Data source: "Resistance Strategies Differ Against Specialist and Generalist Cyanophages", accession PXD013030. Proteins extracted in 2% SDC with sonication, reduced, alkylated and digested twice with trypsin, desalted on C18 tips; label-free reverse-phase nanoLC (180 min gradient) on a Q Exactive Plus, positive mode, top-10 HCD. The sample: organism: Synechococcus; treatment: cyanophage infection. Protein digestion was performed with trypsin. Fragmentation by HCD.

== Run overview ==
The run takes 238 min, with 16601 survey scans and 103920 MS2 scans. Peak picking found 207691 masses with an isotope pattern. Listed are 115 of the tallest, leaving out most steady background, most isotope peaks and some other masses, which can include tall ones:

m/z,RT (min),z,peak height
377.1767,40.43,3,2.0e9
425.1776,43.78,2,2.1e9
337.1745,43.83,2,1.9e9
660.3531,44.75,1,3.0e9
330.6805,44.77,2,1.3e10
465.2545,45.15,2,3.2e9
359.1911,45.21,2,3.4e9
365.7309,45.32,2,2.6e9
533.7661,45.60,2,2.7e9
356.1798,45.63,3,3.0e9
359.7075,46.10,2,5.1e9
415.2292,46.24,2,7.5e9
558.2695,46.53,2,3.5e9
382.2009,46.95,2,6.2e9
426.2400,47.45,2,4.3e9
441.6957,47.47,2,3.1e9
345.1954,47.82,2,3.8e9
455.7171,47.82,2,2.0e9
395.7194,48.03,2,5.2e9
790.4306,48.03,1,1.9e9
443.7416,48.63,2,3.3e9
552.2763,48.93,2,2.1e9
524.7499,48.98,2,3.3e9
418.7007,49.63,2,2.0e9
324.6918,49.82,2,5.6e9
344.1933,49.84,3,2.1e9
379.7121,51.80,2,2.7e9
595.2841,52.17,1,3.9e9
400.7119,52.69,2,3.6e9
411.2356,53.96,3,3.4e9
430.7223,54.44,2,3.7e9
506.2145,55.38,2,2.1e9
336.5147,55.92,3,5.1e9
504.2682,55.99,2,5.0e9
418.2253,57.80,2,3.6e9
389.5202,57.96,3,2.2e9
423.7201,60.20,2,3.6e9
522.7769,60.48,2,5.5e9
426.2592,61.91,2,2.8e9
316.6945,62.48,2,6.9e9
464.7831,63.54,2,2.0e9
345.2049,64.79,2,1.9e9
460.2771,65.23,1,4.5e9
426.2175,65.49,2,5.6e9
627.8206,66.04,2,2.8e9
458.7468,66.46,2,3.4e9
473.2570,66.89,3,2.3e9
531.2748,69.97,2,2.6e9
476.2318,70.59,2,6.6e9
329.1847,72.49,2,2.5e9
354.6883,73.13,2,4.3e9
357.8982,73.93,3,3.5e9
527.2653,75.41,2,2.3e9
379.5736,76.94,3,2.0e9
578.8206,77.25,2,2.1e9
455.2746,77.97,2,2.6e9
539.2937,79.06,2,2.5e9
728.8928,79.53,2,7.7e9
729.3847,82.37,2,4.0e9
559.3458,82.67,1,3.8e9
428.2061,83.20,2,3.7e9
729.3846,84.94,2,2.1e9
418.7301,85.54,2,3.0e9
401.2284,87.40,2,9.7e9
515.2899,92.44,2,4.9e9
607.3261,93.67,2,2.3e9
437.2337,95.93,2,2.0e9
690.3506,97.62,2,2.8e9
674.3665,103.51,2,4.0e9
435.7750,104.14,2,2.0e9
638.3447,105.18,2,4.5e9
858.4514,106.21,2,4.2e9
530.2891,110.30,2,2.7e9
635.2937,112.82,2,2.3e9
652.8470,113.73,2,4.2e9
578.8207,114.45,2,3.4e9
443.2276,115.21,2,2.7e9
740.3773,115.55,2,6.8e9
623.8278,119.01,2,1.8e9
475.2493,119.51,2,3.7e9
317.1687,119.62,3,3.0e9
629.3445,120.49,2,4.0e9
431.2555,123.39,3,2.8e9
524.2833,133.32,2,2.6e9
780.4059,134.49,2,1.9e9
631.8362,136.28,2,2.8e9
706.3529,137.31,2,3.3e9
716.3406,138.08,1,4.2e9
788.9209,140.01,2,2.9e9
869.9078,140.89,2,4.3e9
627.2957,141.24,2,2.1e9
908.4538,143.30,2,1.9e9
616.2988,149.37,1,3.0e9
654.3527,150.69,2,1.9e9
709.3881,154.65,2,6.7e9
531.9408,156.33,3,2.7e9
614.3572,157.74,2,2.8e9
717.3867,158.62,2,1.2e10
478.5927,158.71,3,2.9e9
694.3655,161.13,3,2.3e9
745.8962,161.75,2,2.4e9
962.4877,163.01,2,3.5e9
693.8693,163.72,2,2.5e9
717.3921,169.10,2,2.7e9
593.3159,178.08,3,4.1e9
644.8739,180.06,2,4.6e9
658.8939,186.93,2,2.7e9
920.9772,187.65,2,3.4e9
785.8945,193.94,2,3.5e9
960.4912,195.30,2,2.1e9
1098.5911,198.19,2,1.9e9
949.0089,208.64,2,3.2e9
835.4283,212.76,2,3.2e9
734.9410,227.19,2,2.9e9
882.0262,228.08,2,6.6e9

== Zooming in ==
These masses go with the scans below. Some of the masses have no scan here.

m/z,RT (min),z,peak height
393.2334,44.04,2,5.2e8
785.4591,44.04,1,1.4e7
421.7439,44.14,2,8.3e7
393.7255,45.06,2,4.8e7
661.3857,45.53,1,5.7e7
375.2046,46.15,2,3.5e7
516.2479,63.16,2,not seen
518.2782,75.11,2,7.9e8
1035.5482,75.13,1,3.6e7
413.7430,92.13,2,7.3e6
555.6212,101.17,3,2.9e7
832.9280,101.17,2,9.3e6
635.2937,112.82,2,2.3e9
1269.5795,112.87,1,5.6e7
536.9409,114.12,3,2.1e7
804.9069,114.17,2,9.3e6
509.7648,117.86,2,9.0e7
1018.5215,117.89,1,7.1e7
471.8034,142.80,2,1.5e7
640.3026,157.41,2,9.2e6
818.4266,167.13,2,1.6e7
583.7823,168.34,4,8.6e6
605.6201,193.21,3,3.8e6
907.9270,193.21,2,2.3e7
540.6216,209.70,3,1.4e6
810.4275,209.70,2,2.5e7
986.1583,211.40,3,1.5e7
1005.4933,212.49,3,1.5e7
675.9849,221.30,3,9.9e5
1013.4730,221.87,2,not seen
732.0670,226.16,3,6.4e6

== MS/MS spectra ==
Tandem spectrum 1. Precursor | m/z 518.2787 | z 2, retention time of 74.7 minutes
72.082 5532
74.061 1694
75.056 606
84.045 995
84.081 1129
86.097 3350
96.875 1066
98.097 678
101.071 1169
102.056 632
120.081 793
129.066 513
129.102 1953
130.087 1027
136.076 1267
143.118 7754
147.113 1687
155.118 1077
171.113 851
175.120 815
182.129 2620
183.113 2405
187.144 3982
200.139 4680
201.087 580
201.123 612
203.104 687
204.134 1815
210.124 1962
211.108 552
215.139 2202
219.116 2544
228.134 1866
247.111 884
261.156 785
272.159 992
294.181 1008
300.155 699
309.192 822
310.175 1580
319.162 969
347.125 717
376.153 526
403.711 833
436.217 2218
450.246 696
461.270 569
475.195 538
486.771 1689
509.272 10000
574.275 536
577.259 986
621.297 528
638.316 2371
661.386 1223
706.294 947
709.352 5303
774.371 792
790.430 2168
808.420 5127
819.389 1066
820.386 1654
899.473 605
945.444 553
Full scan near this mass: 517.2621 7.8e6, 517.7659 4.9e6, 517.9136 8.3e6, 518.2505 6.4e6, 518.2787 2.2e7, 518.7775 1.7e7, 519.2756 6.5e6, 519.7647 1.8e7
Ion assignments:
| m/z | ion |
|---|---|
| 72.082 | imm. V |
| 84.045 | imm. E-H2O |
| 84.081 | imm. K-NH3 |
| 101.071 | a1 |
| 102.056 | imm. E |
| 120.081 | imm. F |
| 129.102 | y1-H2O |
| 130.087 | y1-NH3 |
| 143.118 | int VA-CO |
| 147.113 | y1 |
| 171.113 | int VA |
| 200.139 | a2 |
| 201.087 | int AE |
| 210.124 | b2-H2O |
| 211.108 | b2-NH3 |
| 228.134 | b2 |
| 294.181 | y2 |
| 300.155 | int VAE |
| 309.192 | b3-H2O |
| 310.175 | b3-NH3 |
| 509.272 | y4 |
| 638.316 | y5 |
| 709.352 | y6 |
| 808.420 | y7 |
ID: QVVAESQFK (0.99)

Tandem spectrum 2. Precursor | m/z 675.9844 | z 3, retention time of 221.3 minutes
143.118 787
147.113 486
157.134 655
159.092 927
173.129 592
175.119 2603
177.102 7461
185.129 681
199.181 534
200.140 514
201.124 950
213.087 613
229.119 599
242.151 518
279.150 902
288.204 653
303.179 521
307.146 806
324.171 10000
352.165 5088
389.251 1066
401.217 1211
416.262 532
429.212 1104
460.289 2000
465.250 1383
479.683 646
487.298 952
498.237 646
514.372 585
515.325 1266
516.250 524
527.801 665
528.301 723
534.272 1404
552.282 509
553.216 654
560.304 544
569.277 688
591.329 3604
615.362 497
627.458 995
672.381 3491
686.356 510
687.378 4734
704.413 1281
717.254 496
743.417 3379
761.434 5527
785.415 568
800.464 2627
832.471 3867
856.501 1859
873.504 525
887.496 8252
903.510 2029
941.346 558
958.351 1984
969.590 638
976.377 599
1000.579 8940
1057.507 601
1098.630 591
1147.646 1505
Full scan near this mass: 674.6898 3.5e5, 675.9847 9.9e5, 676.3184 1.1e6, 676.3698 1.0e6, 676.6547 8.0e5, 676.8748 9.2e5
Ion assignments:
| m/z | ion |
|---|---|
| 159.092 | imm. W |
| 175.119 | y1 |
| 242.151 | int AGL |
| 288.204 | y2 |
| 389.251 | y3 |
| 460.289 | y4 |
| 560.304 | y11-H2O^2 |
| 591.329 | y5 |
| 704.413 | y6 |
| 717.254 | b6 |
| 743.417 | y7-H2O |
| 761.434 | y7 |
| 832.471 | y8 |
| 903.510 | y9 |
| 958.351 | b9-H2O |
ID: WNEDGDTASFAAGLMATIR (0.99)

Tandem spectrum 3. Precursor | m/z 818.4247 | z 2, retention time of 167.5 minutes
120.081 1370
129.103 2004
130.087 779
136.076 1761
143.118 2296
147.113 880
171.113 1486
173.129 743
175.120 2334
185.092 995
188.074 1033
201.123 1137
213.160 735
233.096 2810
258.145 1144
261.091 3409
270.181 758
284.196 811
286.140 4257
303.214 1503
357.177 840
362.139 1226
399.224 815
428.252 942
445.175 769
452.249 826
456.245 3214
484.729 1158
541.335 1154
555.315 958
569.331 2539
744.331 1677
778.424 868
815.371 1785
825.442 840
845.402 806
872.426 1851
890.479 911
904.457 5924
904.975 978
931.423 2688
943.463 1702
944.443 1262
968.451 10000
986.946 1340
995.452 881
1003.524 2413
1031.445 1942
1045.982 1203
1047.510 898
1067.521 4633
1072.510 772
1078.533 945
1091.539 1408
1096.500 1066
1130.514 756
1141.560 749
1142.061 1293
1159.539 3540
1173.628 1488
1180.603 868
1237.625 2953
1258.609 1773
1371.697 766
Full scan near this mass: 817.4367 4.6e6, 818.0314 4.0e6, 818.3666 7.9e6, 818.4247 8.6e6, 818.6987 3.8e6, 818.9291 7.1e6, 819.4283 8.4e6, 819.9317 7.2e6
Ion assignments:
| m/z | ion |
|---|---|
| 136.076 | imm. Y |
| 175.120 | y1 |
| 258.145 | a3 |
| 270.181 | int VLG |
| 284.196 | int LGI |
| 286.140 | b3 |
| 399.224 | b4 |
| 428.252 | a5 |
| 456.245 | b5 |
| 484.729 | y8^2 |
| 541.335 | a6 |
| 569.331 | b6 |
| 904.457 | y8-CH4SO |
| 968.451 | y8 |
| 1003.524 | y9-CH4SO |
| 1067.521 | y9 |
| 1173.628 | y11-CH4SO |
| 1180.603 | y10 |
| 1237.625 | y11 |
ID: ADVLGIVPEM[+15.9949]VSYAR (0.90)

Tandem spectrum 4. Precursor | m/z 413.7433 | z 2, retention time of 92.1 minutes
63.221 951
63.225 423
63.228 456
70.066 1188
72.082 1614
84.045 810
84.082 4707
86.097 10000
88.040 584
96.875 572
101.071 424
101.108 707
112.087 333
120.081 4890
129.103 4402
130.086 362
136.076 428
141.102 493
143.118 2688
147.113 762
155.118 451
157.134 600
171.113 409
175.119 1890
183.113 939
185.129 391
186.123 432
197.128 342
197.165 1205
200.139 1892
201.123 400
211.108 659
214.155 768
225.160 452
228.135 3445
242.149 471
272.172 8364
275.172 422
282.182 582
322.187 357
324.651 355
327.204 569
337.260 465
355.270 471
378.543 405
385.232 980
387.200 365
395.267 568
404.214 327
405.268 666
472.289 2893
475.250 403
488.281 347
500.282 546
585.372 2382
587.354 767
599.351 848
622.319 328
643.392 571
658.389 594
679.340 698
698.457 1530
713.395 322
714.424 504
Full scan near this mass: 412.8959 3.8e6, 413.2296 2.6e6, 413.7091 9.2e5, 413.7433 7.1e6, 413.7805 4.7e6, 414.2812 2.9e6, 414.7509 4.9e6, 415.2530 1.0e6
Ion assignments:
| m/z | ion |
|---|---|
| 70.066 | imm. P |
| 72.082 | imm. V |
| 86.097 | imm. L/I |
| 88.040 | imm. D |
| 112.087 | imm. R-NH3 |
| 175.119 | y1 |
| 200.139 | a2 |
| 211.108 | b2-NH3 |
| 228.135 | b2 |
| 272.172 | y2 |
| 327.204 | b3 |
| 387.200 | y3 |
| 500.282 | y4 |
| 599.351 | y5 |
| 713.395 | y6 |
ID: LNVIDPR (0.99)

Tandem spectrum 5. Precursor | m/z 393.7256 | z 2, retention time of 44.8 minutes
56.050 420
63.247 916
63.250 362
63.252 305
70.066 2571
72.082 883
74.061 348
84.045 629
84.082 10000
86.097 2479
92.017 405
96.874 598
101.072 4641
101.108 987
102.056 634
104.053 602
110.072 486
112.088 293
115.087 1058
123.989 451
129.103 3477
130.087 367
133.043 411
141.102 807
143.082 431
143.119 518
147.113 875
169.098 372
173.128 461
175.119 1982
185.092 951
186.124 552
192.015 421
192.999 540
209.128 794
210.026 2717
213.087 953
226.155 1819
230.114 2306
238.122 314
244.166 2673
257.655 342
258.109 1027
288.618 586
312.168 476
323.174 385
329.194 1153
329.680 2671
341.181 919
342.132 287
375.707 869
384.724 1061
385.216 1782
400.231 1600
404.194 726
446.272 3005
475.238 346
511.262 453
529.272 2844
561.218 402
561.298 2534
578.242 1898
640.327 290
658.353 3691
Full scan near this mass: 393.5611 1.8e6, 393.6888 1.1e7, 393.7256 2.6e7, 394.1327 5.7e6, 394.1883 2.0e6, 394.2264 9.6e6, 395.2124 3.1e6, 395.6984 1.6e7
Ion assignments:
| m/z | ion |
|---|---|
| 70.066 | imm. P |
| 84.082 | imm. K-NH3 |
| 86.097 | imm. L/I |
| 101.108 | a1 |
| 112.088 | imm. R-NH3 |
| 175.119 | y1 |
| 209.128 | b2-NH3 |
| 226.155 | b2 |
| 323.174 | b3-H2O |
| 329.680 | y6^2 |
| 341.181 | b3 |
| 384.724 | p-H2O^2 |
| 385.216 | p-NH3^2 |
| 446.272 | y4 |
| 561.298 | y5 |
| 658.353 | y6 |
ID: KPN[+0.9840]SALR (0.90)

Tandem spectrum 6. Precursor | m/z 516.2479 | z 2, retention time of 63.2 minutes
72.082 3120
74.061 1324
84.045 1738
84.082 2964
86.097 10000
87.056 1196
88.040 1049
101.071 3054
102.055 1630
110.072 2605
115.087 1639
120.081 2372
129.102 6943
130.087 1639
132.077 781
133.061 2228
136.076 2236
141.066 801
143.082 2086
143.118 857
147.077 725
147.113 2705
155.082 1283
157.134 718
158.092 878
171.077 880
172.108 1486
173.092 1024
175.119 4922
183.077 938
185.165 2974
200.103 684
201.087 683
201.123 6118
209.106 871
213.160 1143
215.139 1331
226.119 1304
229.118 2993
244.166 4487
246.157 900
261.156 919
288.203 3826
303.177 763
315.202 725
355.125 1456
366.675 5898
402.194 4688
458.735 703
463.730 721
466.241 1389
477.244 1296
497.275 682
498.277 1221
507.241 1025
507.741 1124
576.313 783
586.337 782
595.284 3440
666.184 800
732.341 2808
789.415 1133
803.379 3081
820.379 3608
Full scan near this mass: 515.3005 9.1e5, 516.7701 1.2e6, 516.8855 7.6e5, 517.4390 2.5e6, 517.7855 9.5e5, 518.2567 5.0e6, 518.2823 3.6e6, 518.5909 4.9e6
Ion assignments:
| m/z | ion |
|---|---|
| 84.045 | imm. E-H2O |
| 86.097 | imm. L/I |
| 88.040 | a1 |
| 101.071 | imm. Q |
| 102.055 | imm. E |
| 110.072 | imm. H |
| 136.076 | imm. Y |
| 158.092 | y1-NH3 |
| 175.119 | y1 |
| 201.123 | a2 |
| 229.118 | b2 |
| 303.177 | y2 |
| 366.675 | y5^2 |
| 402.194 | y6^2 |
| 458.735 | y7^2 |
| 466.241 | y3 |
| 507.241 | p-H2O^2 |
| 507.741 | p-H2O^2 M+1 |
| 595.284 | y4 |
| 732.341 | y5 |
| 803.379 | y6 |
ID: DIAHEYQR (0.99)

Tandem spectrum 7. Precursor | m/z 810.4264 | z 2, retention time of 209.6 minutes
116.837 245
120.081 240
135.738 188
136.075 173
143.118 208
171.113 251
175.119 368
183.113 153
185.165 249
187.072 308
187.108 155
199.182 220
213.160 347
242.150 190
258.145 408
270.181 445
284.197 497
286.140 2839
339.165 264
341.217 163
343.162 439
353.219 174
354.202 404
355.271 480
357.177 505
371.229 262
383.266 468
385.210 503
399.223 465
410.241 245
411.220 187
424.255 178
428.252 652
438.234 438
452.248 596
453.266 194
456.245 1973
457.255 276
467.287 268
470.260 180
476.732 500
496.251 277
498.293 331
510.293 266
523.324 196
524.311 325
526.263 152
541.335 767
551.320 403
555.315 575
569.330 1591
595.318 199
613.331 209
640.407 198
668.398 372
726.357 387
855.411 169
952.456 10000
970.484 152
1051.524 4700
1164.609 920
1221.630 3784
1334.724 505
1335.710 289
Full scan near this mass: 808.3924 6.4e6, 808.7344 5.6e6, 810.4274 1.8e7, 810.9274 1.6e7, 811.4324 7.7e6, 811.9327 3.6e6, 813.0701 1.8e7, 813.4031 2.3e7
Relative to scan 3, this peptide measures about 16.00 Da lighter. Recurring here: that scan's b3, b4, b5, b6 and y1. Shifted by that mass, divided by the ion's charge: scan 3's y8 to 952.456, y8^2 to 476.732, y9 to 1051.524, y10 to 1164.609, y11 to 1221.630.
Ion assignments:
| m/z | ion |
|---|---|
| 136.075 | imm. Y |
| 143.118 | int LG-CO |
| 171.113 | int LG |
| 175.119 | y1 |
| 185.165 | int VL-CO |
| 187.072 | b2 |
| 187.108 | int VS |
| 213.160 | int VL |
| 258.145 | a3 |
| 270.181 | int VLG |
| 284.197 | int LGI |
| 286.140 | b3 |
| 371.229 | a4 |
| 383.266 | int VLGI |
| 385.210 | int DVLG |
| 399.223 | b4 |
| 428.252 | a5 |
| 438.234 | b5-H2O |
| 456.245 | b5 |
| 476.732 | y8^2 |
| 496.251 | y4 |
| 526.263 | y9^2 |
| 541.335 | a6 |
| 551.320 | b6-H2O |
| 569.330 | b6 |
| 595.318 | y5 |
| 640.407 | a7 |
| 668.398 | b7 |
| 726.357 | y6 |
| 855.411 | y7 |
| 952.456 | y8 |
| 1051.524 | y9 |
| 1164.609 | y10 |
| 1221.630 | y11 |
| 1334.724 | y12 |
ID: ADVLGIVPEMVSYAR (0.99)

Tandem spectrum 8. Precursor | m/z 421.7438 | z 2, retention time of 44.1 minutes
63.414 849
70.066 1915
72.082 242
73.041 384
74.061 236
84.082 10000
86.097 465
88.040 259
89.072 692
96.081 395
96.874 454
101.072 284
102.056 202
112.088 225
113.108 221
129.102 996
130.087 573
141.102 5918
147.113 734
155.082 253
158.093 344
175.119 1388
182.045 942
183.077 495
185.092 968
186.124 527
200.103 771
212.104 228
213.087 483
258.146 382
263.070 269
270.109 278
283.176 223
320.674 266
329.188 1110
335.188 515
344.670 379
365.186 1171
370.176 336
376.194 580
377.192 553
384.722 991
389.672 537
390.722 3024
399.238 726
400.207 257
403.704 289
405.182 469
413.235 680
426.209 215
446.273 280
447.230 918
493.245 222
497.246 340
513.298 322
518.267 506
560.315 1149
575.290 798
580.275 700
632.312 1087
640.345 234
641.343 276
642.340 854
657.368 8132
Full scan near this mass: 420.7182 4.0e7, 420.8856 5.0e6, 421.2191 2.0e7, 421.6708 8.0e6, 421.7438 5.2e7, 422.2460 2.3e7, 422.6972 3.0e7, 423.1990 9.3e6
Ion assignments:
| m/z | ion |
|---|---|
| 70.066 | imm. P |
| 86.097 | imm. L/I |
| 112.088 | imm. R-NH3 |
| 158.093 | y1-NH3 |
| 175.119 | y1 |
| 283.176 | b2 |
| 320.674 | y6-NH3^2 |
| 329.188 | y6^2 |
| 413.235 | p-NH3^2 |
| 446.273 | y4 |
| 560.315 | y5 |
| 640.345 | y6-NH3 |
| 657.368 | y6 |
ID: K[+57.0215]PNSALR (0.60); or [+57.0215]-KPNSALR (0.25)

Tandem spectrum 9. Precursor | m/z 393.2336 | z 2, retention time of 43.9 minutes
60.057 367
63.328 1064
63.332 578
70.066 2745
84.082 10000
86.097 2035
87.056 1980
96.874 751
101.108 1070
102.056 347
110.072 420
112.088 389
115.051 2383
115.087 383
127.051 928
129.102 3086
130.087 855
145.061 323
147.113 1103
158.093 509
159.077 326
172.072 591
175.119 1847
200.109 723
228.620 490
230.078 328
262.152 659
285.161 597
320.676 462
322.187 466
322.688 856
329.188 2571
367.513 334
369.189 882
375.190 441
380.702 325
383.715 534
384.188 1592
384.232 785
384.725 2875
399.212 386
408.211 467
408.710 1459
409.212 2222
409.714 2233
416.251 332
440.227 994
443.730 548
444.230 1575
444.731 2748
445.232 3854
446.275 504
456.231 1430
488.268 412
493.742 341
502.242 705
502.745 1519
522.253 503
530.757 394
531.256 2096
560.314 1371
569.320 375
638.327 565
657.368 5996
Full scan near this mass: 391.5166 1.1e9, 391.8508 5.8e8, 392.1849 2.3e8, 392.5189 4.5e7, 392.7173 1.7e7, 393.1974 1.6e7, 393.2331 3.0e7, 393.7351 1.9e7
Against scan 5, the neutral mass is about 0.98 Da lighter. Recurring here: that scan's y1 and y4. Shifted by that mass, divided by the ion's charge: scan 5's y5 to 560.314, y6 to 657.368, y6^2 to 329.188.
Ion assignments:
| m/z | ion |
|---|---|
| 70.066 | imm. P |
| 84.082 | imm. K-NH3 |
| 86.097 | imm. L/I |
| 87.056 | imm. N |
| 101.108 | a1 |
| 112.088 | imm. R-NH3 |
| 158.093 | y1-NH3 |
| 175.119 | y1 |
| 320.676 | y6-NH3^2 |
| 322.187 | b3-H2O |
| 329.188 | y6^2 |
| 384.232 | p-H2O^2 |
| 384.725 | p-NH3^2 |
| 446.275 | y4 |
| 560.314 | y5 |
| 657.368 | y6 |
ID: KPNSALR (0.90)
Probable co-eluting peptide: RPDAPTK/2 at m/z 392.72, with y1 147.113, b3 369.189, y4 416.251, b4 440.227, b6 638.327

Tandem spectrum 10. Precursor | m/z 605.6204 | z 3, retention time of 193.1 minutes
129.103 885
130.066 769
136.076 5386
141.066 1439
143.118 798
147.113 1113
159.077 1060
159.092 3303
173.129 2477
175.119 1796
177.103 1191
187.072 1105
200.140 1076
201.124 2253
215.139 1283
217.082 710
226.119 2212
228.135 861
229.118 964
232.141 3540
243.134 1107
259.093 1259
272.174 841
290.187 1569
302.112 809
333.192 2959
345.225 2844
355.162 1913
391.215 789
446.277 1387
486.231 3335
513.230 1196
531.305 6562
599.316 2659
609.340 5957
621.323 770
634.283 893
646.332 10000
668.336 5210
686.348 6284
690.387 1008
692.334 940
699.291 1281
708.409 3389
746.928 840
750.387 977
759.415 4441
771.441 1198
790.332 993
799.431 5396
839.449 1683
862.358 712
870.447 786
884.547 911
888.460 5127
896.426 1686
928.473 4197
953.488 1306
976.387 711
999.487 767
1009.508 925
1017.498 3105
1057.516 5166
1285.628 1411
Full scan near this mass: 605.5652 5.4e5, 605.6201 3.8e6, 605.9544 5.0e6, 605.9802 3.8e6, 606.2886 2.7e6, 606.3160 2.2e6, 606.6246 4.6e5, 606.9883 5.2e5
Ion assignments:
| m/z | ion |
|---|---|
| 129.103 | y1-H2O |
| 136.076 | imm. Y |
| 147.113 | y1 |
| 159.077 | a2 |
| 159.092 | imm. W |
| 187.072 | b2 |
| 333.192 | y2 |
| 355.162 | int PQE |
| 446.277 | y3 |
| 513.230 | int PQESA |
| 609.340 | y4 |
| 699.291 | b7 |
| 708.409 | y5 |
| 839.449 | y6 |
| 862.358 | b8 |
| 953.488 | y7 |
ID: ADPQESAYNMVYLWK (0.99)

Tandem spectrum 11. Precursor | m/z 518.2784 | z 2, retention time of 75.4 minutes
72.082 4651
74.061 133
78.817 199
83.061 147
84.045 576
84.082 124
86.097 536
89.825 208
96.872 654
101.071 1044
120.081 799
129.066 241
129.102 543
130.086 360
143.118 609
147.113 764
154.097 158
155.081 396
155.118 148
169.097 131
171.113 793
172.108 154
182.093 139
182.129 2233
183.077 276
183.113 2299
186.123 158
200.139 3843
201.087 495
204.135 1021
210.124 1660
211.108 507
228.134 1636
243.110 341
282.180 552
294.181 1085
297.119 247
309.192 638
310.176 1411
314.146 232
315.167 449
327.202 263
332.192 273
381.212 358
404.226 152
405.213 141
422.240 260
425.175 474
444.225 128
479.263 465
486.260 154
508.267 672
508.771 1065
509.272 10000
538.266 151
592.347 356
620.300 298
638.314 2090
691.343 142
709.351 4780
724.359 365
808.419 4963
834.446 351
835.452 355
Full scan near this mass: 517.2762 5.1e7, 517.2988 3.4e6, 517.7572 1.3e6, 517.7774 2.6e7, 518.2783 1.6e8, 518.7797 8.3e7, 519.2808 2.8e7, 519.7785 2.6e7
The same precursor as scan 1. Recurring here: scan 1's b2, y1, y2, y4, y5, y6 and y7.
Ion assignments:
| m/z | ion |
|---|---|
| 72.082 | imm. V |
| 84.045 | imm. E-H2O |
| 84.082 | imm. K-NH3 |
| 101.071 | a1 |
| 120.081 | imm. F |
| 129.102 | y1-H2O |
| 130.086 | y1-NH3 |
| 143.118 | int VA-CO |
| 147.113 | y1 |
| 171.113 | int VA |
| 183.077 | int AE-H2O |
| 200.139 | a2 |
| 201.087 | int AE |
| 210.124 | b2-H2O |
| 211.108 | b2-NH3 |
| 228.134 | b2 |
| 294.181 | y2 |
| 309.192 | b3-H2O |
| 310.176 | b3-NH3 |
| 327.202 | b3 |
| 381.212 | b4-NH3 |
| 404.226 | y3-H2O |
| 405.213 | y3-NH3 |
| 422.240 | y3 |
| 509.272 | y4 |
| 620.300 | y5-H2O |
| 638.314 | y5 |
| 691.343 | y6-H2O |
| 709.351 | y6 |
| 724.359 | b7-H2O |
| 808.419 | y7 |
ID: QVVAESQFK (0.99)

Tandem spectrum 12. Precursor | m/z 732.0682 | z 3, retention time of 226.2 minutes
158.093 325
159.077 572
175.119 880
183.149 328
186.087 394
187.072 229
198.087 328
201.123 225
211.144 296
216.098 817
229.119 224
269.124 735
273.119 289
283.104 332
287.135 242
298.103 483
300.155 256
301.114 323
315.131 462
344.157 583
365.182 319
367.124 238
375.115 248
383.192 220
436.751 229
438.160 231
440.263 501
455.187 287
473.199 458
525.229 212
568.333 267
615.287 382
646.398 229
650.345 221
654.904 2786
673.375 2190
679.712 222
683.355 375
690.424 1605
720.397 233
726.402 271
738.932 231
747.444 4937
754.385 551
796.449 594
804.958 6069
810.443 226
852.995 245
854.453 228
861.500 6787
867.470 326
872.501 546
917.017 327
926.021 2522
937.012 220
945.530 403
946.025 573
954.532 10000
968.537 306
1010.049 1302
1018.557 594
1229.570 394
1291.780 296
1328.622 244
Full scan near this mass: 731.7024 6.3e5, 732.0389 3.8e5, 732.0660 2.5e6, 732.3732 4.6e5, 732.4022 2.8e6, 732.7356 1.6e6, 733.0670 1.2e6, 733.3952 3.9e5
Ion assignments:
| m/z | ion |
|---|---|
| 158.093 | y1-NH3 |
| 159.077 | b2 |
| 175.119 | y1 |
| 183.149 | int PL-CO |
| 186.087 | int QG |
| 187.072 | int GE |
| 198.087 | int SQ-H2O |
| 201.123 | int LD-CO |
| 211.144 | int PL |
| 216.098 | int SQ |
| 229.119 | int LD |
| 269.124 | b3-H2O |
| 273.119 | int SQG |
| 287.135 | b3 |
| 300.155 | int GEL |
| 301.114 | int DNA |
| 315.131 | int QGE |
| 344.157 | b4 |
| 455.187 | b5-H2O |
| 473.199 | b5 |
| 654.904 | y11^2 |
| 690.424 | y12^2 |
| 738.932 | y13-NH3^2 |
| 747.444 | y13^2 |
| 796.449 | y14-NH3^2 |
| 804.958 | y14^2 |
| 861.500 | y15^2 |
| 917.017 | y16-H2O^2 |
| 926.021 | y16^2 |
| 945.530 | y17-H2O^2 |
| 946.025 | y17-NH3^2 |
| 954.532 | y17^2 |
| 1010.049 | y18-NH3^2 |
| 1018.557 | y18^2 |
| 1291.780 | y11-NH3 |
ID: ASQGELDNAPLIEEILGLRR (0.90)

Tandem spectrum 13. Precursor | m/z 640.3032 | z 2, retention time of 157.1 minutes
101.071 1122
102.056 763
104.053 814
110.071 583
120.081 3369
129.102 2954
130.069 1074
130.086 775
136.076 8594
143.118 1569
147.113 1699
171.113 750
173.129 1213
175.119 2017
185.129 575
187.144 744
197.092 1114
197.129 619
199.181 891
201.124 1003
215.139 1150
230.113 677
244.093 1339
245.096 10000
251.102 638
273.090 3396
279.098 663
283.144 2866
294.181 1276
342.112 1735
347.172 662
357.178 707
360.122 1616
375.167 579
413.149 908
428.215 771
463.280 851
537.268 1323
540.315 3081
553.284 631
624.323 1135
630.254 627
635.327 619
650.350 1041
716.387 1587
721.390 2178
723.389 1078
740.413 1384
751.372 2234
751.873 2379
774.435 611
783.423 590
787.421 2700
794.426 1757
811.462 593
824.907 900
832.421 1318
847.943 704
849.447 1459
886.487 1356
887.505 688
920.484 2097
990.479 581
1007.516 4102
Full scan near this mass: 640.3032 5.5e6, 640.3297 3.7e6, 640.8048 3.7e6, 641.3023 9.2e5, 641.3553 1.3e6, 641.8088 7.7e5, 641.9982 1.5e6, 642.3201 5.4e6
Ion assignments:
| m/z | ion |
|---|---|
| 101.071 | imm. Q |
| 102.056 | imm. E |
| 104.053 | imm. M |
| 120.081 | imm. F |
| 129.102 | y1-H2O |
| 130.086 | y1-NH3 |
| 147.113 | y1 |
| 245.096 | a2 |
| 273.090 | b2 |
| 294.181 | y2 |
| 342.112 | b3-H2O |
| 357.178 | int LNE |
| 360.122 | b3 |
| 413.149 | b4-H2O |
| 428.215 | int ALNE |
| 537.268 | y4 |
| 630.254 | b6 |
| 650.350 | y5 |
| 721.390 | y6 |
| 832.421 | y7-NH3 |
| 849.447 | y7 |
| 920.484 | y8 |
| 1007.516 | y9 |
ID: [+26.0157]-DMSAQALNEFK (0.85); or something else (0.15)

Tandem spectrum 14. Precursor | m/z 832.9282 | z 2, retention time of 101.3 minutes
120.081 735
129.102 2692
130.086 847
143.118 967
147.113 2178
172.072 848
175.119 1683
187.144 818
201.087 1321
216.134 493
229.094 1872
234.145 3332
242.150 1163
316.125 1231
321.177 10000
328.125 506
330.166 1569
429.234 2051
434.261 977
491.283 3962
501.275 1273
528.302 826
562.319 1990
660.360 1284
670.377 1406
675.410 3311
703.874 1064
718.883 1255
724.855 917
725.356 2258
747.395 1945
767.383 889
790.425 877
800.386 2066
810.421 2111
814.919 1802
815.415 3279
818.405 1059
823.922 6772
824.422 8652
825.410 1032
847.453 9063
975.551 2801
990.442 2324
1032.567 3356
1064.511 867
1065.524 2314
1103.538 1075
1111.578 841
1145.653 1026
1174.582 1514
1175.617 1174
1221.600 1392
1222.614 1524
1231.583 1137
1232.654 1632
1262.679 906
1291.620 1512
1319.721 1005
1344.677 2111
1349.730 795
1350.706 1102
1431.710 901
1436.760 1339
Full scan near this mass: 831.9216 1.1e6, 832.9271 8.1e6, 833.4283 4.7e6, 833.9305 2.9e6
Ion assignments:
| m/z | ion |
|---|---|
| 129.102 | y1-H2O |
| 130.086 | y1-NH3 |
| 147.113 | y1 |
| 172.072 | b2 |
| 216.134 | y2-H2O |
| 234.145 | y2 |
| 242.150 | int LAG |
| 321.177 | y3 |
| 328.125 | b4-H2O |
| 434.261 | y4 |
| 491.283 | y5 |
| 562.319 | y6 |
| 660.360 | y13^2 |
| 675.410 | y7 |
| 703.874 | y14^2 |
| 747.395 | y15^2 |
| 790.425 | y8 |
| 800.386 | b8-H2O |
| 818.405 | b8 |
| 823.922 | p-H2O^2 |
| 824.422 | p-NH3^2 |
| 847.453 | y9 |
| 990.442 | b10 |
| 1032.567 | y10 |
| 1103.538 | b11 |
| 1145.653 | y11 |
| 1174.582 | b12 |
| 1231.583 | b13 |
| 1319.721 | y13 |
| 1344.677 | b14 |
| 1431.710 | b15 |
ID: GNSSSSLK[+57.0215]GDLAGISSK (0.65); or something else (0.35)

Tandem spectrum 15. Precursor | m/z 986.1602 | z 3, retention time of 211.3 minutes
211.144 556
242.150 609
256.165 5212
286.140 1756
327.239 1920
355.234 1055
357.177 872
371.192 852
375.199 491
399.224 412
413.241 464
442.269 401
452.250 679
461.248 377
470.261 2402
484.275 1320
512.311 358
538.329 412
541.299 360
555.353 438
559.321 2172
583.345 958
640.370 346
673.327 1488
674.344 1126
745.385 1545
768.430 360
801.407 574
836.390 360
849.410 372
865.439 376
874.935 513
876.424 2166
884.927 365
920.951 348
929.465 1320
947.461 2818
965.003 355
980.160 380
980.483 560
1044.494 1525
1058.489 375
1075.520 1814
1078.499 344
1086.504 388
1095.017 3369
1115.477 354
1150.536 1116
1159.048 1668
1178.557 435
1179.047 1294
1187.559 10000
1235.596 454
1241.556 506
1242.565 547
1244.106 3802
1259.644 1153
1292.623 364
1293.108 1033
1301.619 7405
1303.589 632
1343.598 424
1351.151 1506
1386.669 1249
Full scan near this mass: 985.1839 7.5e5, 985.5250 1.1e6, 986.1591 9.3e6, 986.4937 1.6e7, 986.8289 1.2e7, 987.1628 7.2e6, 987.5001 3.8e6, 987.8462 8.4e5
Ion assignments:
| m/z | ion |
|---|---|
| 242.150 | int LQ |
| 256.165 | b3 |
| 286.140 | int AVD |
| 327.239 | a4 |
| 355.234 | b4 |
| 357.177 | int AAVD |
| 371.192 | int ADAL |
| 375.199 | y3 |
| 399.224 | int AVDL |
| 442.269 | a5 |
| 452.250 | b5-H2O |
| 470.261 | b5 |
| 555.353 | a6 |
| 559.321 | y5 |
| 583.345 | b6 |
| 640.370 | b7 |
| 674.344 | y6 |
| 745.385 | y7 |
| 768.430 | b8 |
| 801.407 | y15^2 |
| 849.410 | b16^2 |
| 865.439 | y16^2 |
| 876.424 | y8 |
| 884.927 | b17^2 |
| 920.951 | y17-NH3^2 |
| 929.465 | y17^2 |
| 947.461 | y9 |
| 980.483 | p-NH3^3 |
| 1044.494 | y19^2 |
| 1058.489 | y10-NH3 |
| 1075.520 | y10 |
| 1086.504 | y20-NH3^2 |
| 1095.017 | y20^2 |
| 1150.536 | y21-NH3^2 |
| 1159.048 | y21^2 |
| 1178.557 | y22-H2O^2 |
| 1179.047 | y22-NH3^2 |
| 1187.559 | y22^2 |
| 1235.596 | y23-NH3^2 |
| 1244.106 | y23^2 |
| 1259.644 | y12 |
| 1293.108 | y24-NH3^2 |
| 1301.619 | y24^2 |
| 1351.151 | y25^2 |
| 1386.669 | y26^2 |
ID: LAAVDLGQTDDQQRADALQAMADALAER (0.90)

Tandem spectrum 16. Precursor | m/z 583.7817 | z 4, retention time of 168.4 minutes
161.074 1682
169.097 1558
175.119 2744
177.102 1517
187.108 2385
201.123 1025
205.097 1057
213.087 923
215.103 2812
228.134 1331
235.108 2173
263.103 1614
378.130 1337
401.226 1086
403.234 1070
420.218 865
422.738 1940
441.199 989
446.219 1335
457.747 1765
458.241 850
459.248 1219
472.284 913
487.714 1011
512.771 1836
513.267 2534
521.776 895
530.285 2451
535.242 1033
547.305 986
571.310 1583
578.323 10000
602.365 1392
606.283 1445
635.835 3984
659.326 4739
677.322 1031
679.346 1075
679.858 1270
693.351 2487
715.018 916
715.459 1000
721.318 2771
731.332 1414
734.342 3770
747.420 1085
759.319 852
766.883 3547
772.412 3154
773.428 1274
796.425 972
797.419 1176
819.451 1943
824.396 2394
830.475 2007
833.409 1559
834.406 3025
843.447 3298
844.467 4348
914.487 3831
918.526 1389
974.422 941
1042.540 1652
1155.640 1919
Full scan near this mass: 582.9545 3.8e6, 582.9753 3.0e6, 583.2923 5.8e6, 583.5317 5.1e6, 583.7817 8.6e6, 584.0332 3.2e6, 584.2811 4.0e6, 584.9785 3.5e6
Ion assignments:
| m/z | ion |
|---|---|
| 161.074 | a2 |
| 175.119 | y1 |
| 215.103 | b4-NH3^2 |
| 446.219 | b4 |
| 457.747 | y8^2 |
| 459.248 | y3 |
| 487.714 | b9^2 |
| 512.771 | y9-H2O^2 |
| 521.776 | y9^2 |
| 530.285 | y4 |
| 571.310 | y10^2 |
| 635.835 | y11^2 |
| 659.326 | y5 |
| 679.346 | y12^2 |
| 715.018 | y19^3 |
| 731.332 | b7 |
| 772.412 | y6 |
| 843.447 | y7 |
| 914.487 | y8 |
| 974.422 | b9 |
| 1042.540 | y9 |
ID: GMTRPGMNESEVQAAIEAHFR selected as M+1 (0.99)

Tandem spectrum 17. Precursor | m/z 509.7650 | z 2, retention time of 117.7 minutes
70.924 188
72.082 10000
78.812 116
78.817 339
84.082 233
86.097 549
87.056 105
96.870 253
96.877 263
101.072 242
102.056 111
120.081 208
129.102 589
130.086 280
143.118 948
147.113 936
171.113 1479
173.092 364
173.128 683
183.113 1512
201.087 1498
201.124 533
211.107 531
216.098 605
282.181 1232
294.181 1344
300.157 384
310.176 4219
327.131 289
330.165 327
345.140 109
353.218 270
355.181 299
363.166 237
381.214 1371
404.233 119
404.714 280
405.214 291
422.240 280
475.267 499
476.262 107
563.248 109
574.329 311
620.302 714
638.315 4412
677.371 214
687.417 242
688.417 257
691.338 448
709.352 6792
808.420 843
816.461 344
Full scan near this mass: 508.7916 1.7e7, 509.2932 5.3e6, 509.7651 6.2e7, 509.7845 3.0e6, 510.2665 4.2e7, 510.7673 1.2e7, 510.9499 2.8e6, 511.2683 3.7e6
Relative to scan 11, the neutral mass is about 17.03 Da lighter. Recurring here: scan 11's y1, y2, y3, y5, y6 and y7. Moved by the same mass: that scan's b2 to 211.107, b3 to 310.176.
Ion assignments:
| m/z | ion |
|---|---|
| 72.082 | imm. V |
| 84.082 | imm. K-NH3 |
| 101.072 | imm. Q |
| 102.056 | imm. E |
| 120.081 | imm. F |
| 129.102 | y1-H2O |
| 130.086 | y1-NH3 |
| 143.118 | int VA-CO |
| 147.113 | y1 |
| 171.113 | int VA |
| 173.092 | int AE-CO |
| 183.113 | a2 |
| 201.087 | int AE |
| 211.107 | b2 |
| 216.098 | int SQ |
| 282.181 | a3 |
| 294.181 | y2 |
| 300.157 | int VAE |
| 310.176 | b3 |
| 327.131 | int ESQ-H2O |
| 345.140 | int ESQ |
| 353.218 | a4 |
| 355.181 | y6^2 |
| 363.166 | int SQF |
| 381.214 | b4 |
| 404.714 | y7^2 |
| 405.214 | y3-NH3 |
| 422.240 | y3 |
| 620.302 | y5-H2O |
| 638.315 | y5 |
| 691.338 | y6-H2O |
| 709.352 | y6 |
| 808.420 | y7 |
ID: [-17.0265]-QVVAESQFK (0.99)
Probable co-eluting peptide: SLEIVGVGSR/2 at m/z 508.79, with b2 201.124, b3 330.165, y6 574.329, y7 687.417, y8 816.461

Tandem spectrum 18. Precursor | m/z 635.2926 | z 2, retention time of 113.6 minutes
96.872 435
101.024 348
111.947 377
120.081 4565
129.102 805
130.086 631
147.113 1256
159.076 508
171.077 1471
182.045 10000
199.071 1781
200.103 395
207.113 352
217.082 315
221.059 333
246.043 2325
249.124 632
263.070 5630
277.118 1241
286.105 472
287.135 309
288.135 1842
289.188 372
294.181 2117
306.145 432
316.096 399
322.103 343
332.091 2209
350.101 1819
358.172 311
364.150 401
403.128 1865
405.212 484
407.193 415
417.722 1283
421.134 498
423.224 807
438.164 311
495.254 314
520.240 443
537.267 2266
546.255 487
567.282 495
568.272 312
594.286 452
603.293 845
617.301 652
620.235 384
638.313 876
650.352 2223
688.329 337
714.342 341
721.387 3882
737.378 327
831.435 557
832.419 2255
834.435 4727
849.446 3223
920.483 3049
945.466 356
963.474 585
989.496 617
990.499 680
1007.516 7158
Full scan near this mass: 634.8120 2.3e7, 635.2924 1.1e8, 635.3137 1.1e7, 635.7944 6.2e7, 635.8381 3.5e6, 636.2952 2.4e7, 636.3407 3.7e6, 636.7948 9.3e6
Relative to scan 13, this peptide measures about 10.02 Da lighter. The peaks in common include that scan's y1, y2, y4, y5, y6, y7, y8 and y9. Moved by the same mass: scan 13's b2 to 263.070, b3 to 350.101, b6 to 620.235.
Ion assignments:
| m/z | ion |
|---|---|
| 120.081 | imm. F |
| 129.102 | y1-H2O |
| 130.086 | y1-NH3 |
| 147.113 | y1 |
| 159.076 | int SA |
| 199.071 | b2-CH4SO |
| 200.103 | int AQ |
| 249.124 | int EF-CO |
| 263.070 | b2 |
| 277.118 | int EF |
| 286.105 | b3-CH4SO |
| 287.135 | int SAQ |
| 294.181 | y2 |
| 322.103 | a3 |
| 332.091 | b3-H2O |
| 350.101 | b3 |
| 358.172 | int SAQA |
| 403.128 | b4-H2O |
| 405.212 | y3-H2O |
| 423.224 | y3 |
| 495.254 | y9-H2O^2 |
| 520.240 | y4-NH3 |
| 537.267 | y4 |
| 603.293 | p-CH4SO^2 |
| 620.235 | b6 |
| 650.352 | y5 |
| 721.387 | y6 |
| 831.435 | y7-H2O |
| 832.419 | y7-NH3 |
| 849.446 | y7 |
| 920.483 | y8 |
| 989.496 | y9-H2O |
| 990.499 | y9-H2O M+1 |
| 1007.516 | y9 |
ID: DM[+15.9949]SAQALNEFK (0.99)

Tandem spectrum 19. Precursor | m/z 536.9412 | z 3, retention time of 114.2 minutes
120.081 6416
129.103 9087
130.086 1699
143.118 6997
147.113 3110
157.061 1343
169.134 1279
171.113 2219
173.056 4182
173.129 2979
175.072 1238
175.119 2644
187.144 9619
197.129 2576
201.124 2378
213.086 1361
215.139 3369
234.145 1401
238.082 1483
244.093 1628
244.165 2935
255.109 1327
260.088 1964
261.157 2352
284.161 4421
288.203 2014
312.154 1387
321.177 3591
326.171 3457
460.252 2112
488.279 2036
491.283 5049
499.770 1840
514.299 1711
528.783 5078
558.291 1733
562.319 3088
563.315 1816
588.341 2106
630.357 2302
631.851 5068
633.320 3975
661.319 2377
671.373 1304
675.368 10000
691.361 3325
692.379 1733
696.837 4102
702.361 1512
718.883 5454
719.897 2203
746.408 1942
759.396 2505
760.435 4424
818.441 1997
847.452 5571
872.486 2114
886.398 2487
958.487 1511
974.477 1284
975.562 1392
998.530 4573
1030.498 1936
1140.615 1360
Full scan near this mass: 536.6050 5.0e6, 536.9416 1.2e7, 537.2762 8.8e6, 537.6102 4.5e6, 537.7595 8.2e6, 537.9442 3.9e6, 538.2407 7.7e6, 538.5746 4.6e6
Ion assignments:
| m/z | ion |
|---|---|
| 129.103 | y1-H2O |
| 130.086 | y1-NH3 |
| 147.113 | y1 |
| 173.056 | b2 |
| 234.145 | y2 |
| 260.088 | b3 |
| 321.177 | y3 |
| 488.279 | y10^2 |
| 491.283 | y5 |
| 562.319 | y6 |
| 588.341 | y12^2 |
| 631.851 | y13^2 |
| 675.368 | y14^2 |
| 718.883 | y15^2 |
| 847.452 | y9 |
ID: GN[+0.9840]SSSSLKGDLAGISSK (0.98)

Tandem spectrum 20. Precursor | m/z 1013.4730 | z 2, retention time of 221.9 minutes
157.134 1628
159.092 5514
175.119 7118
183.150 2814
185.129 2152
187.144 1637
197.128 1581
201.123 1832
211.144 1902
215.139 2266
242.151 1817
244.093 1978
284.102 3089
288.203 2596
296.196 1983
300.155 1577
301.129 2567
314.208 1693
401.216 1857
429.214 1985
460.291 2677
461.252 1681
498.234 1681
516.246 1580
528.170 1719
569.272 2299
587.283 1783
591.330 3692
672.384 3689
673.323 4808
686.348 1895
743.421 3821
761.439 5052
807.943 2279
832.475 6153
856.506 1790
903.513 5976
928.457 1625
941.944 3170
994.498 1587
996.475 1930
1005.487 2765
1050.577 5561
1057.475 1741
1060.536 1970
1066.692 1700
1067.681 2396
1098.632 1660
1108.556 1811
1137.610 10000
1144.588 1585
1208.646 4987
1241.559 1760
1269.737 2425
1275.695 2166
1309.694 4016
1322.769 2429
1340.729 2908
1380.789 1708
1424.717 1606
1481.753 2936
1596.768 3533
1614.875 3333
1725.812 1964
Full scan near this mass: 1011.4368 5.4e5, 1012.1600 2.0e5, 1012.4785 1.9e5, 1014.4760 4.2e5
The same neutral mass as scan 2, in a different charge state. The peaks in common include that scan's y1, y2, y4, y5, y7, y8 and y9.
Ion assignments:
| m/z | ion |
|---|---|
| 159.092 | imm. W |
| 175.119 | y1 |
| 187.144 | int TI-CO |
| 197.128 | int TI-H2O |
| 215.139 | int TI |
| 242.151 | int AGL |
| 244.093 | int NE |
| 284.102 | b2-NH3 |
| 288.203 | y2 |
| 301.129 | b2 |
| 460.291 | y4 |
| 528.170 | b4-NH3 |
| 591.330 | y5 |
| 743.421 | y7-H2O |
| 761.439 | y7 |
| 832.475 | y8 |
| 903.513 | y9 |
| 1050.577 | y10 |
| 1137.610 | y11 |
| 1208.646 | y12 |
| 1309.694 | y13 |
| 1424.717 | y14 |
| 1481.753 | y15 |
| 1596.768 | y16 |
| 1725.812 | y17 |
ID: WNEDGDTASFAAGLMATIR (0.99)

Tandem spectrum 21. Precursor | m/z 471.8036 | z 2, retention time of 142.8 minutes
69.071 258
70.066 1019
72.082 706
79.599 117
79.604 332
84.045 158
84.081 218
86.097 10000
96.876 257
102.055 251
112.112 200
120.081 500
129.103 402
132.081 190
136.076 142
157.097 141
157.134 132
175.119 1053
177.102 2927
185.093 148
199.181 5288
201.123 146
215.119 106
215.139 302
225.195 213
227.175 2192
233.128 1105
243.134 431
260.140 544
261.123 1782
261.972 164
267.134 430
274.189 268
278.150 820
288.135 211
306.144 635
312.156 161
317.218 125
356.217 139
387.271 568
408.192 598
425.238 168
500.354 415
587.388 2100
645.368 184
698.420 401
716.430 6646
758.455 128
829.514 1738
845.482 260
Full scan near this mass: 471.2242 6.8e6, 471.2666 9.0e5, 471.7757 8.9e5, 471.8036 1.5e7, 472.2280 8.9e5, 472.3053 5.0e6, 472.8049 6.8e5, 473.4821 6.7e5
Ion assignments:
| m/z | ion |
|---|---|
| 72.082 | imm. V |
| 84.045 | imm. E-H2O |
| 86.097 | imm. L/I |
| 102.055 | imm. E |
| 175.119 | y1 |
| 199.181 | a2 |
| 201.123 | int SI |
| 215.139 | int LE-CO |
| 227.175 | b2 |
| 243.134 | int LE |
| 274.189 | y2 |
| 356.217 | b3 |
| 387.271 | y3 |
| 425.238 | b4-H2O |
| 500.354 | y4 |
| 587.388 | y5 |
| 698.420 | y6-H2O |
| 716.430 | y6 |
| 829.514 | y7 |
ID: ILESILVR (0.99)

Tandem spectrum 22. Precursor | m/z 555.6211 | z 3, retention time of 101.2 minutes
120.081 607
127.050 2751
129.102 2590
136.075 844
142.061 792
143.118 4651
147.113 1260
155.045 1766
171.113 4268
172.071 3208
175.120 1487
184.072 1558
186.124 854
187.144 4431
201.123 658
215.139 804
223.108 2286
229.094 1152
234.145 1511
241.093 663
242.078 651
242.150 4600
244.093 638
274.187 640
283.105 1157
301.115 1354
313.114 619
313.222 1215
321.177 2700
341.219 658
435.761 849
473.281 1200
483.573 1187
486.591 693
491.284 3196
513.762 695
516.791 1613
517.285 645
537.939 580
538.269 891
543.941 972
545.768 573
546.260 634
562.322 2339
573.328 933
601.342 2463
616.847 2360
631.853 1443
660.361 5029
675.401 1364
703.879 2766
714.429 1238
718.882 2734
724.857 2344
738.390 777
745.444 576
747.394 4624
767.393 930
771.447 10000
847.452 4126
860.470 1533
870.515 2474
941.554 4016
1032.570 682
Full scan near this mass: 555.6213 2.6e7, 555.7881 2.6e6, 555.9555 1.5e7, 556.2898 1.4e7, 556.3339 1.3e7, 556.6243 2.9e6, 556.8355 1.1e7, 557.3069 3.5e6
Relative to scan 19, this peptide measures about 56.04 Da heavier. Shared peaks include that scan's y1, y2, y3, y5, y6 and y9.
Ion assignments:
| m/z | ion |
|---|---|
| 129.102 | y1-H2O |
| 147.113 | y1 |
| 155.045 | b2-NH3 |
| 172.071 | b2 |
| 234.145 | y2 |
| 241.093 | b3-H2O |
| 242.078 | b3-NH3 |
| 242.150 | int LAG |
| 321.177 | y3 |
| 491.284 | y5 |
| 516.791 | y10^2 |
| 562.322 | y6 |
| 573.328 | y11^2 |
| 616.847 | y12^2 |
| 660.361 | y13^2 |
| 675.401 | y7 |
| 703.879 | y14^2 |
| 738.390 | y15-H2O^2 |
| 747.394 | y15^2 |
| 847.452 | y9 |
| 1032.570 | y10 |
ID: GNSSSSLK[+57.0215]GDLAGISSK (0.75); or something else (0.25)

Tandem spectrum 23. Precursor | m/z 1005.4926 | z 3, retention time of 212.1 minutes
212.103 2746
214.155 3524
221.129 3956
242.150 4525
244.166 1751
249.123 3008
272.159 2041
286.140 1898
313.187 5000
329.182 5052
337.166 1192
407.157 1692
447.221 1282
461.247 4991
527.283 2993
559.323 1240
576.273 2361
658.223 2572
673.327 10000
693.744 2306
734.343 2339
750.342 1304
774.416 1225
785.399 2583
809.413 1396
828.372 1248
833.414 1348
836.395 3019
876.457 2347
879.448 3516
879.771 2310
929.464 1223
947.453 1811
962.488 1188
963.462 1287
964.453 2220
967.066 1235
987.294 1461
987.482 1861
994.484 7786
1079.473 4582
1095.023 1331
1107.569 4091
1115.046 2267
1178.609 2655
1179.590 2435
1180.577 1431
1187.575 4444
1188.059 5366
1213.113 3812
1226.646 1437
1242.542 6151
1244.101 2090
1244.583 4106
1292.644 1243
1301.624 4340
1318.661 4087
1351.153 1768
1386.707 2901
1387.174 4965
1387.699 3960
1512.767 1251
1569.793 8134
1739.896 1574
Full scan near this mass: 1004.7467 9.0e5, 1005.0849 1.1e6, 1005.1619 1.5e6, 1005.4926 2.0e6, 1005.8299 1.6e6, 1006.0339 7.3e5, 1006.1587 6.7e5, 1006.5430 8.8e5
Ion assignments: -
ID: unassigned

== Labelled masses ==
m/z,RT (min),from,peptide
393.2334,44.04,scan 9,KPNSALR
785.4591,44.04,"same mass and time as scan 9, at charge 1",KPNSALR
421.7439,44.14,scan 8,K[+57.0215]PNSALR (site uncertain)
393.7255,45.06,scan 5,KPN[+0.9840]SALR
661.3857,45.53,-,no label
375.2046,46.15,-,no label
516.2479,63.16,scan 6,DIAHEYQR
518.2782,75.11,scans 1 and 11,QVVAESQFK
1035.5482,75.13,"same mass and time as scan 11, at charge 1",QVVAESQFK
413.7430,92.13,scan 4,LNVIDPR
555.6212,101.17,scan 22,GNSSSSLK[+57.0215]GDLAGISSK (uncertain)
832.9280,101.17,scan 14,GNSSSSLK[+57.0215]GDLAGISSK (uncertain)
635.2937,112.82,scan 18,DM[+15.9949]SAQALNEFK
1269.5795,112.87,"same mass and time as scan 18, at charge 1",DM[+15.9949]SAQALNEFK
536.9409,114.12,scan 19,GN[+0.9840]SSSSLKGDLAGISSK
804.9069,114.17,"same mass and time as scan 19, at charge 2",GN[+0.9840]SSSSLKGDLAGISSK
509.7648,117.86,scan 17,[-17.0265]-QVVAESQFK
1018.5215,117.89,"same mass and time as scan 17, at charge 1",[-17.0265]-QVVAESQFK
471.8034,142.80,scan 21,ILESILVR
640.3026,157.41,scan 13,[+26.0157]-DMSAQALNEFK
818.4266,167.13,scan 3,ADVLGIVPEM[+15.9949]VSYAR
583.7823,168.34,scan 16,GMTRPGMNESEVQAAIEAHFR selected as M+1
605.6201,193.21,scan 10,ADPQESAYNMVYLWK
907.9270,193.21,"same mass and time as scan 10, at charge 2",ADPQESAYNMVYLWK
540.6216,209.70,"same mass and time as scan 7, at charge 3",ADVLGIVPEMVSYAR
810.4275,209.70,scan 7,ADVLGIVPEMVSYAR
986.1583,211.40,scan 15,LAAVDLGQTDDQQRADALQAMADALAER
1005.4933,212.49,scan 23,no label
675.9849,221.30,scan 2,WNEDGDTASFAAGLMATIR
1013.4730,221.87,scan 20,WNEDGDTASFAAGLMATIR
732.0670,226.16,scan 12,ASQGELDNAPLIEEILGLRR